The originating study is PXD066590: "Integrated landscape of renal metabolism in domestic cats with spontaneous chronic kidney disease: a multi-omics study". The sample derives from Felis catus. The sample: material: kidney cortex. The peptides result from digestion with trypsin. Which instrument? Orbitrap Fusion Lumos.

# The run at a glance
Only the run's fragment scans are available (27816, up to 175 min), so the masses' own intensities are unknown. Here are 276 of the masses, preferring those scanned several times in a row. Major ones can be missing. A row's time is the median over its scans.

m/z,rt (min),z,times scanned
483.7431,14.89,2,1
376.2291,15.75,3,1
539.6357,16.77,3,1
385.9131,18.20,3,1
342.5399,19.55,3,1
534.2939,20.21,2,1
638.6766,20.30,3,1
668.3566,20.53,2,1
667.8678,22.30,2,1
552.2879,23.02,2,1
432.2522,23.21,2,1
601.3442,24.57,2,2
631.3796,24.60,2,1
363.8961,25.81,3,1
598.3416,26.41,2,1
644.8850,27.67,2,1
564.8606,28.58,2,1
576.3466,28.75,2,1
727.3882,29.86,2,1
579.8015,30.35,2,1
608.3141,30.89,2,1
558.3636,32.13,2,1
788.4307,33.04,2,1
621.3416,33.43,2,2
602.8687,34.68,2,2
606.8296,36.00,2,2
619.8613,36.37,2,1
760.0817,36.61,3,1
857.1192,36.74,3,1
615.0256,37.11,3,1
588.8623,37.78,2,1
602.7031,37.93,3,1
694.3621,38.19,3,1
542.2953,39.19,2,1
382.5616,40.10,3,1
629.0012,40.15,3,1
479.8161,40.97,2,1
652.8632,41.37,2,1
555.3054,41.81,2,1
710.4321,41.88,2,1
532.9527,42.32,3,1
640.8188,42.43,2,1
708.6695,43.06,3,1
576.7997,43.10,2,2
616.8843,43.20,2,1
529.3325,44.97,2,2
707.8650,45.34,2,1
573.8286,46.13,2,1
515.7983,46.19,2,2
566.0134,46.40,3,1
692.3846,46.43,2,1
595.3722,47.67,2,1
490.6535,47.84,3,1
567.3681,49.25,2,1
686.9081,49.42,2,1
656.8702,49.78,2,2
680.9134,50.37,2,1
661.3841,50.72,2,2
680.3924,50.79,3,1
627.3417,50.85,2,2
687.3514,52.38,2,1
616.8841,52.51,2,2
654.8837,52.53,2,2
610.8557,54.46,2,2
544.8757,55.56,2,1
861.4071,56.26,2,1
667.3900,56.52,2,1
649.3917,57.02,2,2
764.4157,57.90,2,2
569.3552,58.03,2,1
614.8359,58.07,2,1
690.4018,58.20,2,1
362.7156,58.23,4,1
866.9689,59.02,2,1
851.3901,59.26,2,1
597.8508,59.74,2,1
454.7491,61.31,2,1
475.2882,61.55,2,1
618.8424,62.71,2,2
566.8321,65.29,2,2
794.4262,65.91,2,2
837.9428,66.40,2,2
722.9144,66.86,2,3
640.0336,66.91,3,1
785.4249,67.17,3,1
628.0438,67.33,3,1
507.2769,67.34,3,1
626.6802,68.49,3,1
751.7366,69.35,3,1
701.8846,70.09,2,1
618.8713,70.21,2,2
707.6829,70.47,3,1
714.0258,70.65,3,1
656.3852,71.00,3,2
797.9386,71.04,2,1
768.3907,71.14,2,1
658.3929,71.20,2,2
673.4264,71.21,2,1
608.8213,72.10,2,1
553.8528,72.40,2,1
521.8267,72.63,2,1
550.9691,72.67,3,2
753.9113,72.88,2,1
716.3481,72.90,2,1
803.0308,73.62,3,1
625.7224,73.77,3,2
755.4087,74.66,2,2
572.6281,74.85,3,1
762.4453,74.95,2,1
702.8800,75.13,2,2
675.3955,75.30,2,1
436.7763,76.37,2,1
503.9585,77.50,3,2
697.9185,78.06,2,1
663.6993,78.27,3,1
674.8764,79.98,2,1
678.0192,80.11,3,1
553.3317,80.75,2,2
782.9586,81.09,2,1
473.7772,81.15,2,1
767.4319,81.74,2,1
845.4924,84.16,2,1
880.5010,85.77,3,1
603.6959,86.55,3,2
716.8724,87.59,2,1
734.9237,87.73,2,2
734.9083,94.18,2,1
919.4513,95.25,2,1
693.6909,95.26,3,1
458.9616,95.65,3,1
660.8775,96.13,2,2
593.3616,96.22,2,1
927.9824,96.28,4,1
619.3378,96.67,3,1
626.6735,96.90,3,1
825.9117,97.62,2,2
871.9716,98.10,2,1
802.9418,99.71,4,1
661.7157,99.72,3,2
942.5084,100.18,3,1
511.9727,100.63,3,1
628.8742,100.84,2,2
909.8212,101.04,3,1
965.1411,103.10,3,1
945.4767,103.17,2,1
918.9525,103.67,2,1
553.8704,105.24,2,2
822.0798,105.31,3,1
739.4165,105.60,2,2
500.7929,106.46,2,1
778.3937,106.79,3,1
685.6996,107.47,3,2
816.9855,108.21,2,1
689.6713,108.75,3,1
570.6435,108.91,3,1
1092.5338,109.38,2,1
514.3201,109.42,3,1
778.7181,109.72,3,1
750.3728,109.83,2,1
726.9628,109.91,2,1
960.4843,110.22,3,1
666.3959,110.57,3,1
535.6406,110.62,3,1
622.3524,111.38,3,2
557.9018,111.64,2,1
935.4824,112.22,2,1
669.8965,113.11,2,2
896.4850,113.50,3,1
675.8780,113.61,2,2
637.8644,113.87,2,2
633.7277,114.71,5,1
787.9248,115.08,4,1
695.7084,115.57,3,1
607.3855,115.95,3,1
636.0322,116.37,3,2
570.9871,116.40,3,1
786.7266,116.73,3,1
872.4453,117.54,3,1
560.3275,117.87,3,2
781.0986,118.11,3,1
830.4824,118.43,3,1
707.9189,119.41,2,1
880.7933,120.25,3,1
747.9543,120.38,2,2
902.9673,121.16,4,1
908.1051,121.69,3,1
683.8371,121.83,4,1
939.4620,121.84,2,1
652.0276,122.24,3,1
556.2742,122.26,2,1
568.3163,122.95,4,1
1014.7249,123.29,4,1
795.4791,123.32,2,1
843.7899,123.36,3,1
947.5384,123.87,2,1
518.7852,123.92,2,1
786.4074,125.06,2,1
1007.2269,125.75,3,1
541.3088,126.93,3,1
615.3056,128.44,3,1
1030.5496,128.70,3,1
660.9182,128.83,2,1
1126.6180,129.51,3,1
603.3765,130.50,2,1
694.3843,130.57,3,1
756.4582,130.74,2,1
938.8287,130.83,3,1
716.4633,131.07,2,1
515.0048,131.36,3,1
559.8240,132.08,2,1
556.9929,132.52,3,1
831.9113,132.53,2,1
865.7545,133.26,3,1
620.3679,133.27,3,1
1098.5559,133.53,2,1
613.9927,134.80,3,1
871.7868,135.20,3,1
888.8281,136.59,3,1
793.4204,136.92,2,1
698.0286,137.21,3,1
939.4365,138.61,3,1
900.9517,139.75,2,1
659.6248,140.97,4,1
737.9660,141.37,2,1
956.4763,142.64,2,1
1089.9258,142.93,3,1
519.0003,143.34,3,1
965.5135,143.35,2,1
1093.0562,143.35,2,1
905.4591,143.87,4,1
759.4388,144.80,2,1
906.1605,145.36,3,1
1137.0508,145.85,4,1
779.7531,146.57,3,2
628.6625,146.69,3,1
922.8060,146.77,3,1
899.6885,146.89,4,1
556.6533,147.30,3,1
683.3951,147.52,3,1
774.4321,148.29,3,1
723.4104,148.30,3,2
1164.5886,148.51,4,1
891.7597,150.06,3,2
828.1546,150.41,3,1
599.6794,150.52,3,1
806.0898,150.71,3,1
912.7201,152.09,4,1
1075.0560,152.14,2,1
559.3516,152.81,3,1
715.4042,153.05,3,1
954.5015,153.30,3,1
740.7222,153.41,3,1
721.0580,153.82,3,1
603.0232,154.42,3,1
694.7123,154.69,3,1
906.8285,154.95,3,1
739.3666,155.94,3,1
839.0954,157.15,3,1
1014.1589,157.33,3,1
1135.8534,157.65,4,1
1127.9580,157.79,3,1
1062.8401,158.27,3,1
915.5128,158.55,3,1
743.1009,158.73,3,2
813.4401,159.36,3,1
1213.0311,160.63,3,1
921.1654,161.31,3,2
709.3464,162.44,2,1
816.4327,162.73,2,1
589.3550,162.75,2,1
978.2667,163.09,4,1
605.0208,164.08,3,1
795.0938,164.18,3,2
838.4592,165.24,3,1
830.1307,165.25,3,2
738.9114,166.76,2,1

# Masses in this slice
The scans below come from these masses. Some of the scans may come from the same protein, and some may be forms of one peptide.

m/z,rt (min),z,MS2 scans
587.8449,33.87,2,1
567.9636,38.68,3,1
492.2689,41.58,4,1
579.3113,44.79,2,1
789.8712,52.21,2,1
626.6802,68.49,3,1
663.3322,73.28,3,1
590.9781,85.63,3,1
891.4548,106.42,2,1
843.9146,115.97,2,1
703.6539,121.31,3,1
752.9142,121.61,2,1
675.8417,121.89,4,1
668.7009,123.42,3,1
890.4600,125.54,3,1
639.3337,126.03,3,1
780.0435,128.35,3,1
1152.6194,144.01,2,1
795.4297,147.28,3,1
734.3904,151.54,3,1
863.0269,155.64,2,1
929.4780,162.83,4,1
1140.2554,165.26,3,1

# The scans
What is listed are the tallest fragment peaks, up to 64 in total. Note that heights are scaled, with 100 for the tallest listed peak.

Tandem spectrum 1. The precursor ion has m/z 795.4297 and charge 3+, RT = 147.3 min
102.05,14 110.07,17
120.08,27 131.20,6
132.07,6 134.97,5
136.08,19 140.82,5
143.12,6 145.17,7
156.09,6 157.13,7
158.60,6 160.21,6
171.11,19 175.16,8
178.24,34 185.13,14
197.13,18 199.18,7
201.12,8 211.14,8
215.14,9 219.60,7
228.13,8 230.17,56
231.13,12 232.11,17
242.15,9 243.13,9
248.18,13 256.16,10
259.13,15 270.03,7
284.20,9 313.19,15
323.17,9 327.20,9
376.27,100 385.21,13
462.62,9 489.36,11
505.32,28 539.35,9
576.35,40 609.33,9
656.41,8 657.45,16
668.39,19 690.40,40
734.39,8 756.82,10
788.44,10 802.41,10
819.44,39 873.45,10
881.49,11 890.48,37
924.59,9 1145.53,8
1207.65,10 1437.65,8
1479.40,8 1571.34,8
Top hit: VAIAALEVLEEENLAENAEK[TMT6plex]
Confidence: 99%
Interpreted peaks: [(376.27, "y1"), (230.17, "whole tag"), (576.35, "y3"), (690.40, "y4"), (819.44, "y5"), (890.48, "y6"), (505.32, "y2"), (668.39, "b7"), (171.11, "b2"), (102.05, "immonium E"), (385.21, "AALE internal"), (873.45, "y6-NH3"), (256.16, "AIA internal"), (802.41, "y5-NH3"), (284.20, "b3"), (539.35, "b6"), (143.12, "a2")]

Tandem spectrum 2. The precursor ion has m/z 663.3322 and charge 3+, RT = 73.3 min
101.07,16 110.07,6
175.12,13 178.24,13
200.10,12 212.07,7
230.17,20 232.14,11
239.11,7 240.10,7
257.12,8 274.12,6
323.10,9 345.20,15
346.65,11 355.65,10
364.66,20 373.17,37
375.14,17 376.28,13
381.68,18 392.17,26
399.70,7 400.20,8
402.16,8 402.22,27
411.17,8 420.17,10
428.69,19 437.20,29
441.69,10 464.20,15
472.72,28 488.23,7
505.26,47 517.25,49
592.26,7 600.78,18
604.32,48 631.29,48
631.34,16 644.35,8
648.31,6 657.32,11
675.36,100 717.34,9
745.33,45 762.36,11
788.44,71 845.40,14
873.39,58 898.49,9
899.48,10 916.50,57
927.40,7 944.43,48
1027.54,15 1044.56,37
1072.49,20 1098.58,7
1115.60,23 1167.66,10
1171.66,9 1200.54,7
Top hit: [TMT6plex]-DGDNNQAQQLAVLC[Carbamidomethyl]GR
Confidence: 99%
Interpreted peaks: [(675.36, "y6"), (788.44, "y7"), (873.39, "b6"), (916.50, "y8"), (517.25, "b3"), (604.32, "y5"), (944.43, "b7"), (631.29, "b4"), (505.26, "y4"), (745.33, "b5"), (1044.56, "y9"), (402.22, "b2"), (392.17, "y3"), (1115.60, "y10"), (230.17, "whole tag"), (1072.49, "b8"), (375.14, "y3-NH3"), (101.07, "immonium Q"), (1027.54, "y9-NH3"), (345.20, "b1"), (845.40, "a6"), (175.12, "y1"), (200.10, "QA internal"), (232.14, "y2"), (899.48, "y8-NH3"), (717.34, "a5"), (257.12, "QQ internal"), (927.40, "b7-NH3"), (488.23, "y4-NH3"), (1200.54, "b9"), (1098.58, "y10-NH3"), (274.12, "LC[Carbamidomethyl] internal")]

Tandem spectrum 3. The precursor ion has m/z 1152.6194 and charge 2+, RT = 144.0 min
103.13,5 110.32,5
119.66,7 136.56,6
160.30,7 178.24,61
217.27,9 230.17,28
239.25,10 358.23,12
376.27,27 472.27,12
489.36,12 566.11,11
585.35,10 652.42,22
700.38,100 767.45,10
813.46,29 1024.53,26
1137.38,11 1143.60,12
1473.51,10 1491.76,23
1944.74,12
Top hit: [TMT6plex]-QNLDIPQLEPC[Carbamidomethyl]DYLK[TMT6plex]
Confidence: 99%
Interpreted peaks: [(700.38, "b4"), (813.46, "b5"), (230.17, "whole tag"), (376.27, "y1"), (1024.53, "y6"), (1491.76, "y10"), (652.42, "y3"), (472.27, "b2"), (358.23, "b1"), (1143.60, "precursor-H2O²⁺"), (489.36, "y2"), (767.45, "y4"), (585.35, "b3")]

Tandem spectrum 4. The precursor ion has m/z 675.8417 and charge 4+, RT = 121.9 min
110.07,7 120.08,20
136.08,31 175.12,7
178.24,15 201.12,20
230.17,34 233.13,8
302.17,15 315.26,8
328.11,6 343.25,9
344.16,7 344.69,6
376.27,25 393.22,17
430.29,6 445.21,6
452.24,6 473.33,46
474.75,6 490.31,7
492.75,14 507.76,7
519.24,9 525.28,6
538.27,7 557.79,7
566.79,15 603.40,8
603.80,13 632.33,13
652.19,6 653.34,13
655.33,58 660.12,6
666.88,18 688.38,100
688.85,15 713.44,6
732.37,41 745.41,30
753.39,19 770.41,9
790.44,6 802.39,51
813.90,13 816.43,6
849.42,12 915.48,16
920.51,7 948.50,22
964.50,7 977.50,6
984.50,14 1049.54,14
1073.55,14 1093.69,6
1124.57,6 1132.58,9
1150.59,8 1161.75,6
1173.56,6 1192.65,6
Top hit: [TMT6plex]-YFDFLSAYSAVNQGHC[Carbamidomethyl]HPK[TMT6plex] picked at isotope +1
Confidence: 99%
Interpreted peaks: [(655.33, "b3"), (802.39, "b4"), (473.33, "y2"), (732.37, "y11²⁺"), (230.17, "whole tag"), (136.08, "immonium Y"), (376.27, "y1"), (120.08, "immonium F"), (201.12, "LS internal"), (753.39, "y4-NH3"), (915.48, "b5"), (688.85, "y10²⁺"), (984.50, "b6-H2O"), (1073.55, "b7"), (653.34, "y9²⁺"), (813.90, "y12²⁺"), (603.80, "y8²⁺"), (849.42, "y13²⁺"), (770.41, "y4"), (110.07, "immonium H"), (964.50, "y6"), (538.27, "y7-NH3²⁺")]

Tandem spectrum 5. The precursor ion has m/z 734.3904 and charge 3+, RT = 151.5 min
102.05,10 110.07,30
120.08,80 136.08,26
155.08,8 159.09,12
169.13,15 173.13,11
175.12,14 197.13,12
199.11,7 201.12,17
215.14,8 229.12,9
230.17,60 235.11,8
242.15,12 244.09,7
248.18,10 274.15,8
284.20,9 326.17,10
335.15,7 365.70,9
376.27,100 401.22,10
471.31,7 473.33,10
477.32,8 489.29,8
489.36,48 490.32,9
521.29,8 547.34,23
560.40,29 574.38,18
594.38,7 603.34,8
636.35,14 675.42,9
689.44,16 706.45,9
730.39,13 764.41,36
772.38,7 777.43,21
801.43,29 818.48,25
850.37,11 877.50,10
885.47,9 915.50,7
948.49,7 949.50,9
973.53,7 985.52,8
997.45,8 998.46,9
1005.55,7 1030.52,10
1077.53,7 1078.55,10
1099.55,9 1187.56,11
Top hit: LGILDEMVNSDPVEEAIK[TMT6plex]
Confidence: 90%
Interpreted peaks: [(376.27, "y1"), (230.17, "whole tag"), (489.36, "y2"), (560.40, "y3"), (818.48, "y5"), (689.44, "y4"), (1187.56, "b11"), (102.05, "immonium E"), (326.17, "PVE internal"), (284.20, "b3")]

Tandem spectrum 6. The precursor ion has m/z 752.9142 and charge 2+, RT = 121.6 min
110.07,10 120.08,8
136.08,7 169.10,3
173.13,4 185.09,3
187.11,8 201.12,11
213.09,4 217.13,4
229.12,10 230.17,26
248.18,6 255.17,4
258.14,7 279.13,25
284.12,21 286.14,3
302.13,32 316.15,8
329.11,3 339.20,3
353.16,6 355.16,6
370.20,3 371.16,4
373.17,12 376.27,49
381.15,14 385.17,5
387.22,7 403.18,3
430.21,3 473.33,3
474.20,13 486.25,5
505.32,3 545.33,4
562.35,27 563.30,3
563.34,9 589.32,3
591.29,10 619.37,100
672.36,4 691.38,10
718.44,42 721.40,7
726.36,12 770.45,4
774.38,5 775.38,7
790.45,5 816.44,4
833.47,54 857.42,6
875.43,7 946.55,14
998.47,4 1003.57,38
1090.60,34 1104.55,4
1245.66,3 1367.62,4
Top hit: VSDLSGLDVGWK[TMT6plex]
Confidence: 99%
Interpreted peaks: [(619.37, "y3"), (833.47, "y5"), (376.27, "y1"), (718.44, "y4"), (1003.57, "y7"), (1090.60, "y8"), (302.13, "b3"), (562.35, "y2"), (230.17, "whole tag"), (284.12, "b3-H2O"), (946.55, "y6"), (373.17, "DLSG internal"), (201.12, "LS internal"), (229.12, "DL internal"), (187.11, "b2"), (316.15, "SDL internal"), (258.14, "LSG internal"), (672.36, "b7"), (173.13, "LS-CO internal"), (545.33, "y2-NH3"), (816.44, "y5-NH3"), (286.14, "GLD internal"), (169.10, "b2-H2O"), (403.18, "SDLS internal")]

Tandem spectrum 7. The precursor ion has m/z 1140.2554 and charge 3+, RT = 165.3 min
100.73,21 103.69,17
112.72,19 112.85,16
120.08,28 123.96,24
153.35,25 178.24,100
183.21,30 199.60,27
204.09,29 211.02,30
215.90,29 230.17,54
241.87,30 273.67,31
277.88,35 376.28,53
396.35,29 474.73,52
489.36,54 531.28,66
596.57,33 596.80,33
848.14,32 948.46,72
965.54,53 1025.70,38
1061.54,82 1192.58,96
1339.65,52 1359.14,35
Top hit: [TMT6plex]-FAQENELMFLETSALTGENVEEAFLK[TMT6plex]
Confidence: 90%
Interpreted peaks: [(1192.58, "b8"), (1061.54, "b7"), (948.46, "b6"), (489.36, "y2"), (230.17, "whole tag"), (965.54, "y6"), (376.28, "y1"), (1339.65, "b9"), (120.08, "immonium F")]

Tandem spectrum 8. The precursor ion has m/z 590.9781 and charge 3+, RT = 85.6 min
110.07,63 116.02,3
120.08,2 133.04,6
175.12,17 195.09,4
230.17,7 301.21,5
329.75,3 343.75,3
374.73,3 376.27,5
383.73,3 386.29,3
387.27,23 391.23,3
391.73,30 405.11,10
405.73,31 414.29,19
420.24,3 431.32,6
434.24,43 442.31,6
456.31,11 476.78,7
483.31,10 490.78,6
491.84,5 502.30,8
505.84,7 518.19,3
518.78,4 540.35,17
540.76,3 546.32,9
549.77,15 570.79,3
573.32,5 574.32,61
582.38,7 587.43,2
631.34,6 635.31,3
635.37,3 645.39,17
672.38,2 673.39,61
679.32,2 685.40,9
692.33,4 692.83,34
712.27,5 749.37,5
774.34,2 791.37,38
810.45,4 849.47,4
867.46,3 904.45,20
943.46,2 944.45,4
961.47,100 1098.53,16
Top hit: [TMT6plex]-ALC[Carbamidomethyl]VHGIC[Carbamidomethyl]EDLVR
Confidence: 99%
Interpreted peaks: [(961.47, "y8"), (110.07, "immonium H"), (673.39, "b4"), (574.32, "b3"), (434.24, "b6²⁺"), (791.37, "y6"), (692.83, "b10²⁺"), (405.73, "b5²⁺"), (387.27, "y3"), (904.45, "y7"), (414.29, "b2"), (175.12, "y1"), (645.39, "a4"), (1098.53, "y9"), (549.77, "y9²⁺"), (405.11, "C[Carbamidomethyl]ED internal"), (546.32, "a3"), (502.30, "y4"), (230.17, "whole tag"), (133.04, "immonium C(cam)"), (490.78, "b7²⁺"), (631.34, "y5"), (749.37, "b11²⁺"), (301.21, "b1"), (810.45, "b5"), (195.09, "HG internal"), (944.45, "y8-NH3"), (518.19, "IC[Carbamidomethyl]ED internal"), (635.31, "b9²⁺"), (867.46, "b6"), (540.76, "y9-H2O²⁺"), (386.29, "a2"), (570.79, "b8²⁺"), (679.32, "y11²⁺"), (774.34, "y6-NH3"), (943.46, "y8-H2O")]

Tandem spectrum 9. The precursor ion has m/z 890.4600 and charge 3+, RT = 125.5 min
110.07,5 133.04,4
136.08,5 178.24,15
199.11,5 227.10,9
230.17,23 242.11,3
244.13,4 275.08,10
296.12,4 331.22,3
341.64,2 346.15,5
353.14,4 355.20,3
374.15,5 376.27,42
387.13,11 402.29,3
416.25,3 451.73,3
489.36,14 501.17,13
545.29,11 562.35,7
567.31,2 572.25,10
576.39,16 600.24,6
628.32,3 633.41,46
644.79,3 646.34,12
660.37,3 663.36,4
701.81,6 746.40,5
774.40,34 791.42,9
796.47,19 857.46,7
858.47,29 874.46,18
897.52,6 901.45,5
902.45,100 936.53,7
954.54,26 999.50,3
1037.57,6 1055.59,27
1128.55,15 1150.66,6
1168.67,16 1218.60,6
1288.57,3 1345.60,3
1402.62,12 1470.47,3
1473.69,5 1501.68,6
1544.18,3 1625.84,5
Top hit: [TMT6plex]-WETQQPEC[Carbamidomethyl]GGVLTGTYGSIK[TMT6plex]
Confidence: 99%
Interpreted peaks: [(902.45, "b5"), (633.41, "y4"), (376.27, "y1"), (774.40, "b4"), (1055.59, "y8"), (954.54, "y7"), (230.17, "whole tag"), (796.47, "y5"), (874.46, "a5"), (576.39, "y3"), (1168.67, "y9"), (1128.55, "b7"), (489.36, "y2"), (501.17, "PEC[Carbamidomethyl]GG internal"), (646.34, "b3"), (1402.62, "b10"), (545.29, "b2"), (387.13, "PEC[Carbamidomethyl] internal"), (275.08, "C[Carbamidomethyl]GG internal"), (227.10, "PE internal"), (936.53, "y7-H2O"), (600.24, "PEC[Carbamidomethyl]GGV internal"), (1037.57, "y8-H2O"), (1501.68, "b11"), (1150.66, "y9-H2O"), (897.52, "y6"), (746.40, "a4"), (1473.69, "a11"), (136.08, "immonium Y"), (374.15, "C[Carbamidomethyl]GGV internal"), (199.11, "PE-CO internal"), (133.04, "immonium C(cam)"), (1345.60, "b9"), (1288.57, "b8"), (628.32, "b3-H2O"), (416.25, "b1"), (999.50, "b6")]

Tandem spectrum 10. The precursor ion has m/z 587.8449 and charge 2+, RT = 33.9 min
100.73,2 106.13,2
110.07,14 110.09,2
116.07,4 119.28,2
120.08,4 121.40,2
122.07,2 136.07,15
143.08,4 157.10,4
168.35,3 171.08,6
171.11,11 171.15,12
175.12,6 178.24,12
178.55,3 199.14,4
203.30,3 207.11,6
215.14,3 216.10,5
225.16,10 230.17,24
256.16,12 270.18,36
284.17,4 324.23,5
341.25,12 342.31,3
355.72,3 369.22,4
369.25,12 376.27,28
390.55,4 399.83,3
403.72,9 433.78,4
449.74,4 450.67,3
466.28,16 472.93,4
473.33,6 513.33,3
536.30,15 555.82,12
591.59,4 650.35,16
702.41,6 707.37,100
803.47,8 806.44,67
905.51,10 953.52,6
Top hit: IGVVVGNC[Carbamidomethyl]K[TMT6plex]
Confidence: 99%
Interpreted peaks: [(707.37, "y4"), (806.44, "y5"), (270.18, "b3"), (376.27, "y1"), (230.17, "whole tag"), (650.35, "y3"), (536.30, "y2"), (341.25, "a4"), (256.16, "GVV internal"), (171.15, "VV-CO internal"), (369.25, "b4"), (171.11, "b2"), (905.51, "y6"), (403.72, "y5²⁺"), (199.14, "VV internal"), (157.10, "GV internal")]

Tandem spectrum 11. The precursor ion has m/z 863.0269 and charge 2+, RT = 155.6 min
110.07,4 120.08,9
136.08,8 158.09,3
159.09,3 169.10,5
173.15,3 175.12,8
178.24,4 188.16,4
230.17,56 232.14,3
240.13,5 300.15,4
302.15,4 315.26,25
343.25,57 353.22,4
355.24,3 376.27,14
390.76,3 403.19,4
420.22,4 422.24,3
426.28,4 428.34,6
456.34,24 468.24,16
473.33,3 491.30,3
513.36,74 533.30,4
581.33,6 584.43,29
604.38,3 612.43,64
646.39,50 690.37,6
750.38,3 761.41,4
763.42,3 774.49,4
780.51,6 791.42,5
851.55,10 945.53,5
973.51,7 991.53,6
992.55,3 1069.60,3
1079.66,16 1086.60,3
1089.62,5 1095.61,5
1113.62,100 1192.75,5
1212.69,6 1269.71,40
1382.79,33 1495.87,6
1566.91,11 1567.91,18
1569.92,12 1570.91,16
Top hit: [TMT6plex]-LIGVPAALDLITSGR
Confidence: 99%
Interpreted peaks: [(1113.62, "y11"), (513.36, "b3"), (612.43, "b4"), (343.25, "b1"), (230.17, "whole tag"), (646.39, "y6"), (1269.71, "y13"), (1382.79, "y14"), (584.43, "a4"), (315.26, "a1"), (456.34, "b2"), (468.24, "PAALD internal"), (1079.66, "b9"), (851.55, "b7"), (175.12, "y1"), (780.51, "b6"), (581.33, "PAALDL internal"), (428.34, "a2"), (1212.69, "y12"), (240.13, "PAA internal"), (1095.61, "y11-H2O"), (945.53, "y9"), (169.10, "PA internal"), (1192.75, "b10"), (761.41, "y7"), (420.22, "y4"), (403.19, "y4-NH3"), (533.30, "y5"), (302.15, "y3-NH3"), (300.15, "ALD internal"), (353.22, "PAAL internal"), (158.09, "y1-NH3"), (232.14, "y2")]

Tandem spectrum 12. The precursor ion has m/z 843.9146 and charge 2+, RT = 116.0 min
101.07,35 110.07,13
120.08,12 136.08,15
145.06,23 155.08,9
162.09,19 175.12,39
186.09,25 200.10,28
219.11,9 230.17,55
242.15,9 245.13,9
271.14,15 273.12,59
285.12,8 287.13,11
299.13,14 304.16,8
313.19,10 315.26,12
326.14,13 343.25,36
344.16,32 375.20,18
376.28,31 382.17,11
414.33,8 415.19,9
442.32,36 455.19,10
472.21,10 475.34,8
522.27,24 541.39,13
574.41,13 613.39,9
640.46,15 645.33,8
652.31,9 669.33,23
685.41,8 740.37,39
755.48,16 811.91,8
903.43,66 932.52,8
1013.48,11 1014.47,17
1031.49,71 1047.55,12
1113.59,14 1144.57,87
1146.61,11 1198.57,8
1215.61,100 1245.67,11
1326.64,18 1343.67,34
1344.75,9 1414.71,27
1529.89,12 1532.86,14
Top hit: SGQAQALQYAFFAER
Confidence: 99%
Interpreted peaks: [(1215.61, "y10"), (1144.57, "y9"), (1031.49, "y8"), (903.43, "y7"), (273.12, "b3"), (175.12, "y1"), (740.37, "y6"), (101.07, "immonium Q"), (1343.67, "y11"), (344.16, "b4"), (200.10, "QA internal"), (1414.71, "y12"), (186.09, "GQ internal"), (522.27, "y4"), (669.33, "y5"), (145.06, "b2"), (375.20, "y3"), (1326.64, "y11-NH3"), (1014.47, "y8-NH3"), (271.14, "AQA internal"), (136.08, "immonium Y"), (326.14, "b4-H2O"), (120.08, "immonium F"), (287.13, "y2-NH3"), (1013.48, "y8-H2O"), (382.17, "YAF internal"), (455.19, "b5-NH3"), (313.19, "QAL internal"), (472.21, "b5"), (242.15, "LQ internal"), (245.13, "a3"), (652.31, "y5-NH3"), (219.11, "AF internal"), (304.16, "y2")]

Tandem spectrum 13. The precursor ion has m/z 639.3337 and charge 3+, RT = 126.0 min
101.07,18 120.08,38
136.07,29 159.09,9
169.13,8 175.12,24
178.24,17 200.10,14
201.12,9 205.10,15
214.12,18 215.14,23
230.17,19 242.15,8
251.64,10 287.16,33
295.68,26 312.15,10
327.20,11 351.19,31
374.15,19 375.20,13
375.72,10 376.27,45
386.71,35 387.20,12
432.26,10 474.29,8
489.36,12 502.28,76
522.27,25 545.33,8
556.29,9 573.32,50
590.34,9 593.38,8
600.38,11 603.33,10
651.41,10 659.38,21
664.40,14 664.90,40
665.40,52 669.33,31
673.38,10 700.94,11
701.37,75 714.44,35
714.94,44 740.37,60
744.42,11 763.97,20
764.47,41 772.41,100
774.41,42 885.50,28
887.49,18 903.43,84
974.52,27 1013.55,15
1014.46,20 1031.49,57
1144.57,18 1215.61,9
Compared with scan 12, this peptide measures about 229.16 Da heavier. Recurring here: scan 12's y3, y4, y5, y6, y7, y8, y9 and y10. Moved by the same mass: that scan's b3 to 502.28, b4 to 573.32, b5 to 701.37.
Top hit: [TMT6plex]-SGQAQALQYAFFAER
Confidence: 99%
Interpreted peaks: [(772.41, "b6"), (903.43, "y7"), (502.28, "b3"), (701.37, "b5"), (740.37, "y6"), (1031.49, "y8"), (573.32, "b4"), (120.08, "immonium F"), (669.33, "y5"), (136.07, "immonium Y"), (885.50, "b7"), (522.27, "y4"), (175.12, "y1"), (1014.46, "y8-NH3"), (230.17, "whole tag"), (101.07, "immonium Q"), (1144.57, "y9"), (1013.55, "b8"), (200.10, "QA internal"), (375.20, "y3"), (744.42, "a6"), (673.38, "a5"), (1215.61, "y10"), (556.29, "b4-NH3"), (545.33, "a4"), (242.15, "LQ internal"), (474.29, "a3")]

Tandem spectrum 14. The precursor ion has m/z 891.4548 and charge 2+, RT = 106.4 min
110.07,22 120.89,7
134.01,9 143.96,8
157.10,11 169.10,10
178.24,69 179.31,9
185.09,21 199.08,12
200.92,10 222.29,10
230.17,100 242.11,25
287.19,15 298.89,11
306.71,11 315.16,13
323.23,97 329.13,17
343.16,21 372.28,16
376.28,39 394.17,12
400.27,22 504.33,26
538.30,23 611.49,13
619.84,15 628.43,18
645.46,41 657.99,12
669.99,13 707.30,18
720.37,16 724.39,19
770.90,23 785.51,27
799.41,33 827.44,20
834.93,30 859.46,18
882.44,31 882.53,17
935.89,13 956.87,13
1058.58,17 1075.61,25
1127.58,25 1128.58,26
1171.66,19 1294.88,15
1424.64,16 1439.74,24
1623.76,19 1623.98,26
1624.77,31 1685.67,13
Top hit: [Acetyl]-AAGTSNYWEDLRK[TMT6plex]
Confidence: 99%
Interpreted peaks: [(230.17, "whole tag"), (645.46, "y3"), (376.28, "y1"), (799.41, "y11²⁺"), (882.44, "precursor-H2O²⁺"), (834.93, "y12²⁺"), (1075.61, "y6"), (242.11, "b3"), (1439.74, "y9"), (538.30, "y6²⁺"), (770.90, "y10²⁺"), (343.16, "b4"), (185.09, "b2"), (628.43, "y3-NH3"), (707.30, "b7"), (1058.58, "y6-NH3"), (720.37, "y9²⁺"), (619.84, "y7²⁺"), (315.16, "a4"), (157.10, "a2")]

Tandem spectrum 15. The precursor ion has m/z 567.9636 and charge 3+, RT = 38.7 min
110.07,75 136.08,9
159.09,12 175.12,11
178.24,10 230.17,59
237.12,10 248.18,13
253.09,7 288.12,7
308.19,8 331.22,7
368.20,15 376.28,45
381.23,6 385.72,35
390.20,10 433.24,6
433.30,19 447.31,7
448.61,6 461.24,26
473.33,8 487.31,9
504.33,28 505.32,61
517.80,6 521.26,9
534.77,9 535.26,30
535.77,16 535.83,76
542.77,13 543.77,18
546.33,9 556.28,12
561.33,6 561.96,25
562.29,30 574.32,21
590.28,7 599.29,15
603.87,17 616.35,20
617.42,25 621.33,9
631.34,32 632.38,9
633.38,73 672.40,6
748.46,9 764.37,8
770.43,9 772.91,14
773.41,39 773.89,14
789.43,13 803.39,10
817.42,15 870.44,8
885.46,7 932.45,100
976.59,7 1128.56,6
Top hit: [TMT6plex]-C[Carbamidomethyl]ALGWDHQEK[TMT6plex]
Confidence: 99%
Interpreted peaks: [(932.45, "b6"), (110.07, "immonium H"), (633.38, "y3"), (505.32, "y2"), (230.17, "whole tag"), (376.28, "y1"), (385.72, "y4²⁺"), (631.34, "b4"), (562.29, "precursor-NH3³⁺"), (535.26, "b7²⁺"), (461.24, "b2"), (561.96, "precursor-H2O³⁺"), (574.32, "b3"), (616.35, "y3-NH3"), (817.42, "b5"), (599.29, "b8²⁺"), (789.43, "a5"), (159.09, "immonium W"), (390.20, "b1"), (770.43, "y4"), (546.33, "a3"), (487.31, "y2-H2O"), (621.33, "y8²⁺"), (308.19, "y3-H2O²⁺"), (253.09, "DH internal"), (885.46, "y5"), (590.28, "b8-H2O²⁺"), (433.24, "a2"), (1128.56, "y7")]

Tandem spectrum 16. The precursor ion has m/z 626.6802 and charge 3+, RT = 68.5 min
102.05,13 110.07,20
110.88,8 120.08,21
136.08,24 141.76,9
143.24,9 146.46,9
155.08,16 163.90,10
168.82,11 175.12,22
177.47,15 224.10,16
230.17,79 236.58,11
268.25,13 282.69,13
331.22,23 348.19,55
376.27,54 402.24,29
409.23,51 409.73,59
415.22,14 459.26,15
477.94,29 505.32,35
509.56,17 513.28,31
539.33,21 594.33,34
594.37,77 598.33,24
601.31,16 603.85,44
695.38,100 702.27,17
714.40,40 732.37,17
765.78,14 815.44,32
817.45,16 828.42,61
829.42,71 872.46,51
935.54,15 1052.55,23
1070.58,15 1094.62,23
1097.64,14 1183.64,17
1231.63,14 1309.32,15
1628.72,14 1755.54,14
Top hit: [TMT6plex]-QGEGLTGPTLPPGTPAR
Confidence: 99%
Interpreted peaks: [(695.38, "y7"), (230.17, "whole tag"), (348.19, "y7²⁺"), (872.46, "b7"), (714.40, "b5"), (815.44, "b6"), (598.33, "y6"), (1052.55, "b9-H2O"), (175.12, "y1"), (1183.64, "b10"), (601.31, "b4"), (102.05, "immonium E")]

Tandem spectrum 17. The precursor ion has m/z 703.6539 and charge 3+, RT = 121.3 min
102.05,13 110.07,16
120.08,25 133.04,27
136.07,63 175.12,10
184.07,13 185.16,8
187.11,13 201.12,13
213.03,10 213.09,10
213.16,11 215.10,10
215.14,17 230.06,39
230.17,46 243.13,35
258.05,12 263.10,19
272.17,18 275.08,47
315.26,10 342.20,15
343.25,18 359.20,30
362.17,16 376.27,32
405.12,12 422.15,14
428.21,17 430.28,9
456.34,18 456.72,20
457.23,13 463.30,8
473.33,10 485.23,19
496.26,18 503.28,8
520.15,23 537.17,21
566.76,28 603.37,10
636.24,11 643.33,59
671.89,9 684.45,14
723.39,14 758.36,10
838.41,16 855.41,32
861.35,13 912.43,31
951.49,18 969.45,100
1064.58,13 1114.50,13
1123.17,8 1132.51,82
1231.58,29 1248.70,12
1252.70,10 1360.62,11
Top hit: C[Carbamidomethyl]NFDVLEVYGGPDFHSPR
Confidence: 99%
Interpreted peaks: [(969.45, "y9"), (1132.51, "y10"), (136.07, "immonium Y"), (643.33, "y5"), (275.08, "b2"), (243.13, "LE internal"), (855.41, "y7"), (912.43, "y8"), (359.20, "y3"), (1231.58, "y11"), (566.76, "y10²⁺"), (133.04, "a1"), (120.08, "immonium F"), (520.15, "b4-NH3"), (537.17, "b4"), (456.72, "y8²⁺"), (485.23, "y9²⁺"), (263.10, "FD internal"), (496.26, "y4"), (272.17, "y2"), (428.21, "y7²⁺"), (215.14, "LE-CO internal"), (110.07, "immonium H"), (362.17, "FDV internal"), (342.20, "VLE internal"), (422.15, "b3"), (187.11, "DV-CO internal"), (1114.50, "y10-H2O"), (102.05, "immonium E"), (457.23, "DVLE internal"), (861.35, "b7-NH3"), (258.05, "b2-NH3"), (405.12, "b3-NH3"), (213.16, "VL internal"), (636.24, "b5"), (1360.62, "y12"), (213.09, "PD internal"), (758.36, "y6"), (215.10, "DV internal"), (175.12, "y1"), (185.16, "VL-CO internal")]

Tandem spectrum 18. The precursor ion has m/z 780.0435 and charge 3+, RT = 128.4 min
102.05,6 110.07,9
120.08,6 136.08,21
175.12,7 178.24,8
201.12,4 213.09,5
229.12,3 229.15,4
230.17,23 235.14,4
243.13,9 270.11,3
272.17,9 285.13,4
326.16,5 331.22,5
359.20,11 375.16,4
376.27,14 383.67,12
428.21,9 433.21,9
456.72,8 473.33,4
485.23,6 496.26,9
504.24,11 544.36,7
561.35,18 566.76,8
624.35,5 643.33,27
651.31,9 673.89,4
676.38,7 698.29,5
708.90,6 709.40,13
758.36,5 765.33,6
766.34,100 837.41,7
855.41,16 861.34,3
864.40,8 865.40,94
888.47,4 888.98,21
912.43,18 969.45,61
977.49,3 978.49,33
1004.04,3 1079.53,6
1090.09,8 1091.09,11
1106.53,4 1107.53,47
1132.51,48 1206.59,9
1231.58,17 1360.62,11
Against scan 17, this peptide measures about 229.17 Da heavier. The peaks in common include that scan's y8, y8²⁺, y9, y9²⁺, y10, y10²⁺, y11 and y12. Moved by the same mass: that scan's b2 to 504.24, b3 to 651.31, b4 to 766.34, b5 to 865.40.
Top hit: [TMT6plex]-C[Carbamidomethyl]NFDVLEVYGGPDFHSPR
Confidence: 99%
Interpreted peaks: [(766.34, "b4"), (865.40, "b5"), (969.45, "y9"), (1132.51, "y10"), (1107.53, "b7"), (978.49, "b6"), (643.33, "y5"), (230.17, "whole tag"), (136.08, "immonium Y"), (912.43, "y8"), (1231.58, "y11"), (855.41, "y7"), (359.20, "y3"), (1360.62, "y12"), (504.24, "b2"), (496.26, "y4"), (1206.59, "b8"), (651.31, "b3"), (272.17, "y2"), (243.13, "LE internal"), (428.21, "y7²⁺"), (110.07, "immonium H"), (456.72, "y8²⁺"), (566.76, "y10²⁺"), (175.12, "y1"), (837.41, "a5"), (1079.53, "a7"), (120.08, "immonium F"), (102.05, "immonium E"), (485.23, "y9²⁺"), (213.09, "PD internal"), (758.36, "y6"), (285.13, "FH internal"), (201.12, "EV-CO internal"), (270.11, "GPD internal"), (229.12, "EV internal")]

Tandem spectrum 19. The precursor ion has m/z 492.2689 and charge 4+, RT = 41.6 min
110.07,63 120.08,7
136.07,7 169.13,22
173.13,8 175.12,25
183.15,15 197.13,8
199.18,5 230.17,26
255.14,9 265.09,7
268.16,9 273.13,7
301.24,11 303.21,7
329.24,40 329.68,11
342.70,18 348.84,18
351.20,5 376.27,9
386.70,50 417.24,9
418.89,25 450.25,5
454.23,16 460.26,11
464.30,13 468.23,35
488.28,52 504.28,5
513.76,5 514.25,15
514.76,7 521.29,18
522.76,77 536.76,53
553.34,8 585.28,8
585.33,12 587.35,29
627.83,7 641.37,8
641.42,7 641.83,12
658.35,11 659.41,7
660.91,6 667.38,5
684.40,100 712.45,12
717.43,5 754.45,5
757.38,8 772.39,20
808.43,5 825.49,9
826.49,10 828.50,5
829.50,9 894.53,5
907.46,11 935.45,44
Top hit: [TMT6plex]-YGAHNYHPLPVALER
Confidence: 99%
Interpreted peaks: [(684.40, "y6"), (110.07, "immonium H"), (536.76, "b7²⁺"), (488.28, "y4"), (386.70, "b5²⁺"), (935.45, "b6"), (468.23, "b6²⁺"), (587.35, "y5"), (230.17, "whole tag"), (175.12, "y1"), (169.13, "PV-CO internal"), (772.39, "b5"), (521.29, "b3"), (342.70, "y6²⁺"), (641.83, "b9²⁺"), (329.68, "b4²⁺"), (907.46, "a6"), (658.35, "b4"), (268.16, "PVA internal"), (417.24, "y3"), (197.13, "PV internal"), (585.28, "b8²⁺"), (136.07, "immonium Y"), (667.38, "y6-NH3"), (450.25, "b2"), (894.53, "y8")]

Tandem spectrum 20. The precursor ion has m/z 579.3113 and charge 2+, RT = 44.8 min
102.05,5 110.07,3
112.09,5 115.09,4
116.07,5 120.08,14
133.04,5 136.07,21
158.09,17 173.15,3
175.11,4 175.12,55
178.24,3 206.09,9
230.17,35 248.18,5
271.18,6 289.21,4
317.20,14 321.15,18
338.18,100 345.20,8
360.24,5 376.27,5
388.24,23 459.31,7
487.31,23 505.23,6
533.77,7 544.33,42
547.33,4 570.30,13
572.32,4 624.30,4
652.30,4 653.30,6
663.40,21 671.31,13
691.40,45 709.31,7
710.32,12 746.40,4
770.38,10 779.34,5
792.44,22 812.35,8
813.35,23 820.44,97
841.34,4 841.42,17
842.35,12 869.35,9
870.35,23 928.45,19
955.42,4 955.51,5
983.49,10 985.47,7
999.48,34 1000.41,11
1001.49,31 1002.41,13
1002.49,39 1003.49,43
Top hit: [TMT6plex]-SAVGFEYR
Confidence: 99%
Interpreted peaks: [(338.18, "y2"), (820.44, "b6"), (175.12, "y1"), (691.40, "b5"), (544.33, "b4"), (230.17, "whole tag"), (388.24, "b2"), (487.31, "b3"), (792.44, "a6"), (663.40, "a5"), (136.07, "immonium Y"), (321.15, "y2-NH3"), (158.09, "y1-NH3"), (841.42, "y7"), (120.08, "immonium F"), (317.20, "b1"), (570.30, "precursor-H2O²⁺"), (671.31, "y5"), (770.38, "y6"), (983.49, "b7"), (459.31, "a3"), (653.30, "y5-H2O"), (360.24, "a2"), (112.09, "immonium R-NH3"), (955.51, "a7"), (102.05, "immonium E"), (289.21, "a1")]

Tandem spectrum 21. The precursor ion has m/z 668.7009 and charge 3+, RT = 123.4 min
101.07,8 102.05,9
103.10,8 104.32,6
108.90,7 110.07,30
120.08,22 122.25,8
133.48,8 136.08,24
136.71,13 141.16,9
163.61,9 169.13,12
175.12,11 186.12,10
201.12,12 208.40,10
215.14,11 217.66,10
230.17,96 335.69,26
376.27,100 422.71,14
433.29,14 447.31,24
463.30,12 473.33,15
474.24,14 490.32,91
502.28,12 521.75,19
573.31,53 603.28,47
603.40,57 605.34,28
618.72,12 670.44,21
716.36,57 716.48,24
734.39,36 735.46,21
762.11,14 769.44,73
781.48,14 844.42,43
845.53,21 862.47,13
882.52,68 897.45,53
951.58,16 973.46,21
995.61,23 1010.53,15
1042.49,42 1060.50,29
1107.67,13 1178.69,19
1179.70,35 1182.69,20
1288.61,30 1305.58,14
Top hit: [TMT6plex]-EDEIQESVEIINK[TMT6plex]
Confidence: 99%
Interpreted peaks: [(376.27, "y1"), (230.17, "whole tag"), (490.32, "y2"), (716.36, "b4"), (603.40, "y3"), (603.28, "b3"), (844.42, "b5"), (1042.49, "b7-H2O"), (1288.61, "b9"), (1060.50, "b7"), (716.48, "y4"), (973.46, "b6"), (845.53, "y5"), (474.24, "b2"), (102.05, "immonium E"), (101.07, "immonium Q")]

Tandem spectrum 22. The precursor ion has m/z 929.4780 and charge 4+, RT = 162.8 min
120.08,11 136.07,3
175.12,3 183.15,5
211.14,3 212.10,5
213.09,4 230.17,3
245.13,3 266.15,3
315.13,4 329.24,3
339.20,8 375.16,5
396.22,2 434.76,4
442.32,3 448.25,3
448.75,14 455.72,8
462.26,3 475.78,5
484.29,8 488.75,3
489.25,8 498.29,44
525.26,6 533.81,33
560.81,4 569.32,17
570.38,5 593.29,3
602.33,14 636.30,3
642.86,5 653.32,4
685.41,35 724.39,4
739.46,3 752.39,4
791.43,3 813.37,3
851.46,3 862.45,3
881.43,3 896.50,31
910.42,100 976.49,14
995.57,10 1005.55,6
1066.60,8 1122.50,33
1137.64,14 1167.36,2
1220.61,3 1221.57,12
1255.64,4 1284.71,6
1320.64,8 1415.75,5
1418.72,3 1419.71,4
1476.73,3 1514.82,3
Top hit: [TMT6plex]-VLQDPNVAAFMVEPIQGEAGVVVPDPGYMMGVR
Confidence: 99%
Interpreted peaks: [(910.42, "y8"), (685.41, "b4"), (1122.50, "y10"), (896.50, "b6"), (1137.64, "b9"), (1221.57, "y11"), (120.08, "immonium F"), (995.57, "b7"), (1066.60, "b8"), (455.72, "y8²⁺"), (339.20, "PIQ internal"), (1320.64, "y12"), (1284.71, "b10"), (525.26, "PIQGE internal"), (570.38, "b3"), (183.15, "PI-CO internal"), (1415.75, "b11"), (212.10, "PN internal"), (315.13, "QGE internal"), (1419.71, "y13"), (213.09, "DP internal"), (211.14, "PI internal"), (1514.82, "b12"), (442.32, "b2"), (813.37, "y7"), (593.29, "y5"), (329.24, "b1"), (175.12, "y1"), (1476.73, "y14"), (136.07, "immonium Y"), (230.17, "whole tag"), (396.22, "PIQG internal")]

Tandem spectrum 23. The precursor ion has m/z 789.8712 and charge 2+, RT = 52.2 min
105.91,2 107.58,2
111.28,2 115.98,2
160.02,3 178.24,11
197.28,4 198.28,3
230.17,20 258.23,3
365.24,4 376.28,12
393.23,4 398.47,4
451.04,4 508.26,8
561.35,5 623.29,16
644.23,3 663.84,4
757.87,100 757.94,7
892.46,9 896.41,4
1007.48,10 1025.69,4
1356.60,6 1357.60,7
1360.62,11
Top hit: [TMT6plex]-YDDMAAC[Carbamidomethyl]M[Oxidation]K[TMT6plex]
Confidence: 90%
Alternatives: [TMT6plex]-YDDM[Oxidation]AAC[Carbamidomethyl]MK[TMT6plex] (10%)
Interpreted peaks (top candidate): [(757.87, "precursor-CH4SO²⁺"), (230.17, "whole tag"), (623.29, "b3"), (376.28, "y1"), (1007.48, "y7-CH4SO"), (892.46, "y6-CH4SO"), (508.26, "b2"), (365.24, "a1"), (896.41, "b6"), (393.23, "b1")]

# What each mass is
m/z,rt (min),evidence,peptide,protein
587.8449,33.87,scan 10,IGVVVGNC[Carbamidomethyl]K[TMT6plex],EHHADH
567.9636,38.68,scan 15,[TMT6plex]-C[Carbamidomethyl]ALGWDHQEK[TMT6plex],CTTN
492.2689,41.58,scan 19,[TMT6plex]-YGAHNYHPLPVALER,OAT
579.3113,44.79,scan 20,[TMT6plex]-SAVGFEYR,CTTN
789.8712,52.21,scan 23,[TMT6plex]-YDDMAAC[Carbamidomethyl]M[Oxidation]K[TMT6plex] (site uncertain),YWHAZ
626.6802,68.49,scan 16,[TMT6plex]-QGEGLTGPTLPPGTPAR,EHHADH
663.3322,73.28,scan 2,[TMT6plex]-DGDNNQAQQLAVLC[Carbamidomethyl]GR,CUBN
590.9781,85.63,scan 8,[TMT6plex]-ALC[Carbamidomethyl]VHGIC[Carbamidomethyl]EDLVR,CUBN
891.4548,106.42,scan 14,[Acetyl]-AAGTSNYWEDLRK[TMT6plex],GOSR1
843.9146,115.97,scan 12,SGQAQALQYAFFAER,EHHADH
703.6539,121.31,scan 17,C[Carbamidomethyl]NFDVLEVYGGPDFHSPR,CUBN
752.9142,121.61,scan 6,VSDLSGLDVGWK[TMT6plex],EHHADH
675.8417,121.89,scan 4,[TMT6plex]-YFDFLSAYSAVNQGHC[Carbamidomethyl]HPK[TMT6plex] picked at isotope +1,OAT
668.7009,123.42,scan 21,[TMT6plex]-EDEIQESVEIINK[TMT6plex],OAT
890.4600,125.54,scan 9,[TMT6plex]-WETQQPEC[Carbamidomethyl]GGVLTGTYGSIK[TMT6plex],CUBN
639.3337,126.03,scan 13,[TMT6plex]-SGQAQALQYAFFAER,EHHADH
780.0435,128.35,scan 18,[TMT6plex]-C[Carbamidomethyl]NFDVLEVYGGPDFHSPR,CUBN
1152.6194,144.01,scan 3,[TMT6plex]-QNLDIPQLEPC[Carbamidomethyl]DYLK[TMT6plex],EHHADH
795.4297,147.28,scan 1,VAIAALEVLEEENLAENAEK[TMT6plex],OAT
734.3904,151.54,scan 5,LGILDEMVNSDPVEEAIK[TMT6plex],EHHADH
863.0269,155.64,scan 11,[TMT6plex]-LIGVPAALDLITSGR,EHHADH
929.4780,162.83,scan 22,[TMT6plex]-VLQDPNVAAFMVEPIQGEAGVVVPDPGYMMGVR,OAT
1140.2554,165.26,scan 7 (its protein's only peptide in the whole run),[TMT6plex]-FAQENELMFLETSALTGENVEEAFLK[TMT6plex],Ras-related GTP-binding protein (Q695U9) (rests on one peptide)

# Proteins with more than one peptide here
- Scans 1, 4, 19, 21 and 22: 5 peptides of Ornithine aminotransferase (OAT, A0ABI7WPF8). These scans cover residues 50-64, 78-96, 218-250, 332-351 and 422-434 of its 439 residues.
- Scans 2, 8, 9, 17 and 18: 4 peptides of Cubilin (CUBN, A0ABI7YTC7). These scans cover residues 220-232, 580-599, 1441-1458 and 2038-2053 of its 3620 residues.
- Scans 3, 5, 6, 10, 11, 12, 13 and 16: 7 peptides of Peroxisomal bifunctional enzyme (EHHADH, A0ABI8A615). These scans cover residues 225-239, 249-266, 345-359, 552-560, 604-615, 618-634 and 768-782 of its 806 residues.
- Scans 15 and 20: 2 peptides of SH3 domain-containing protein (CTTN, A0ABI8AHD7). These scans cover residues 209-216 and 246-255 of its 770 residues.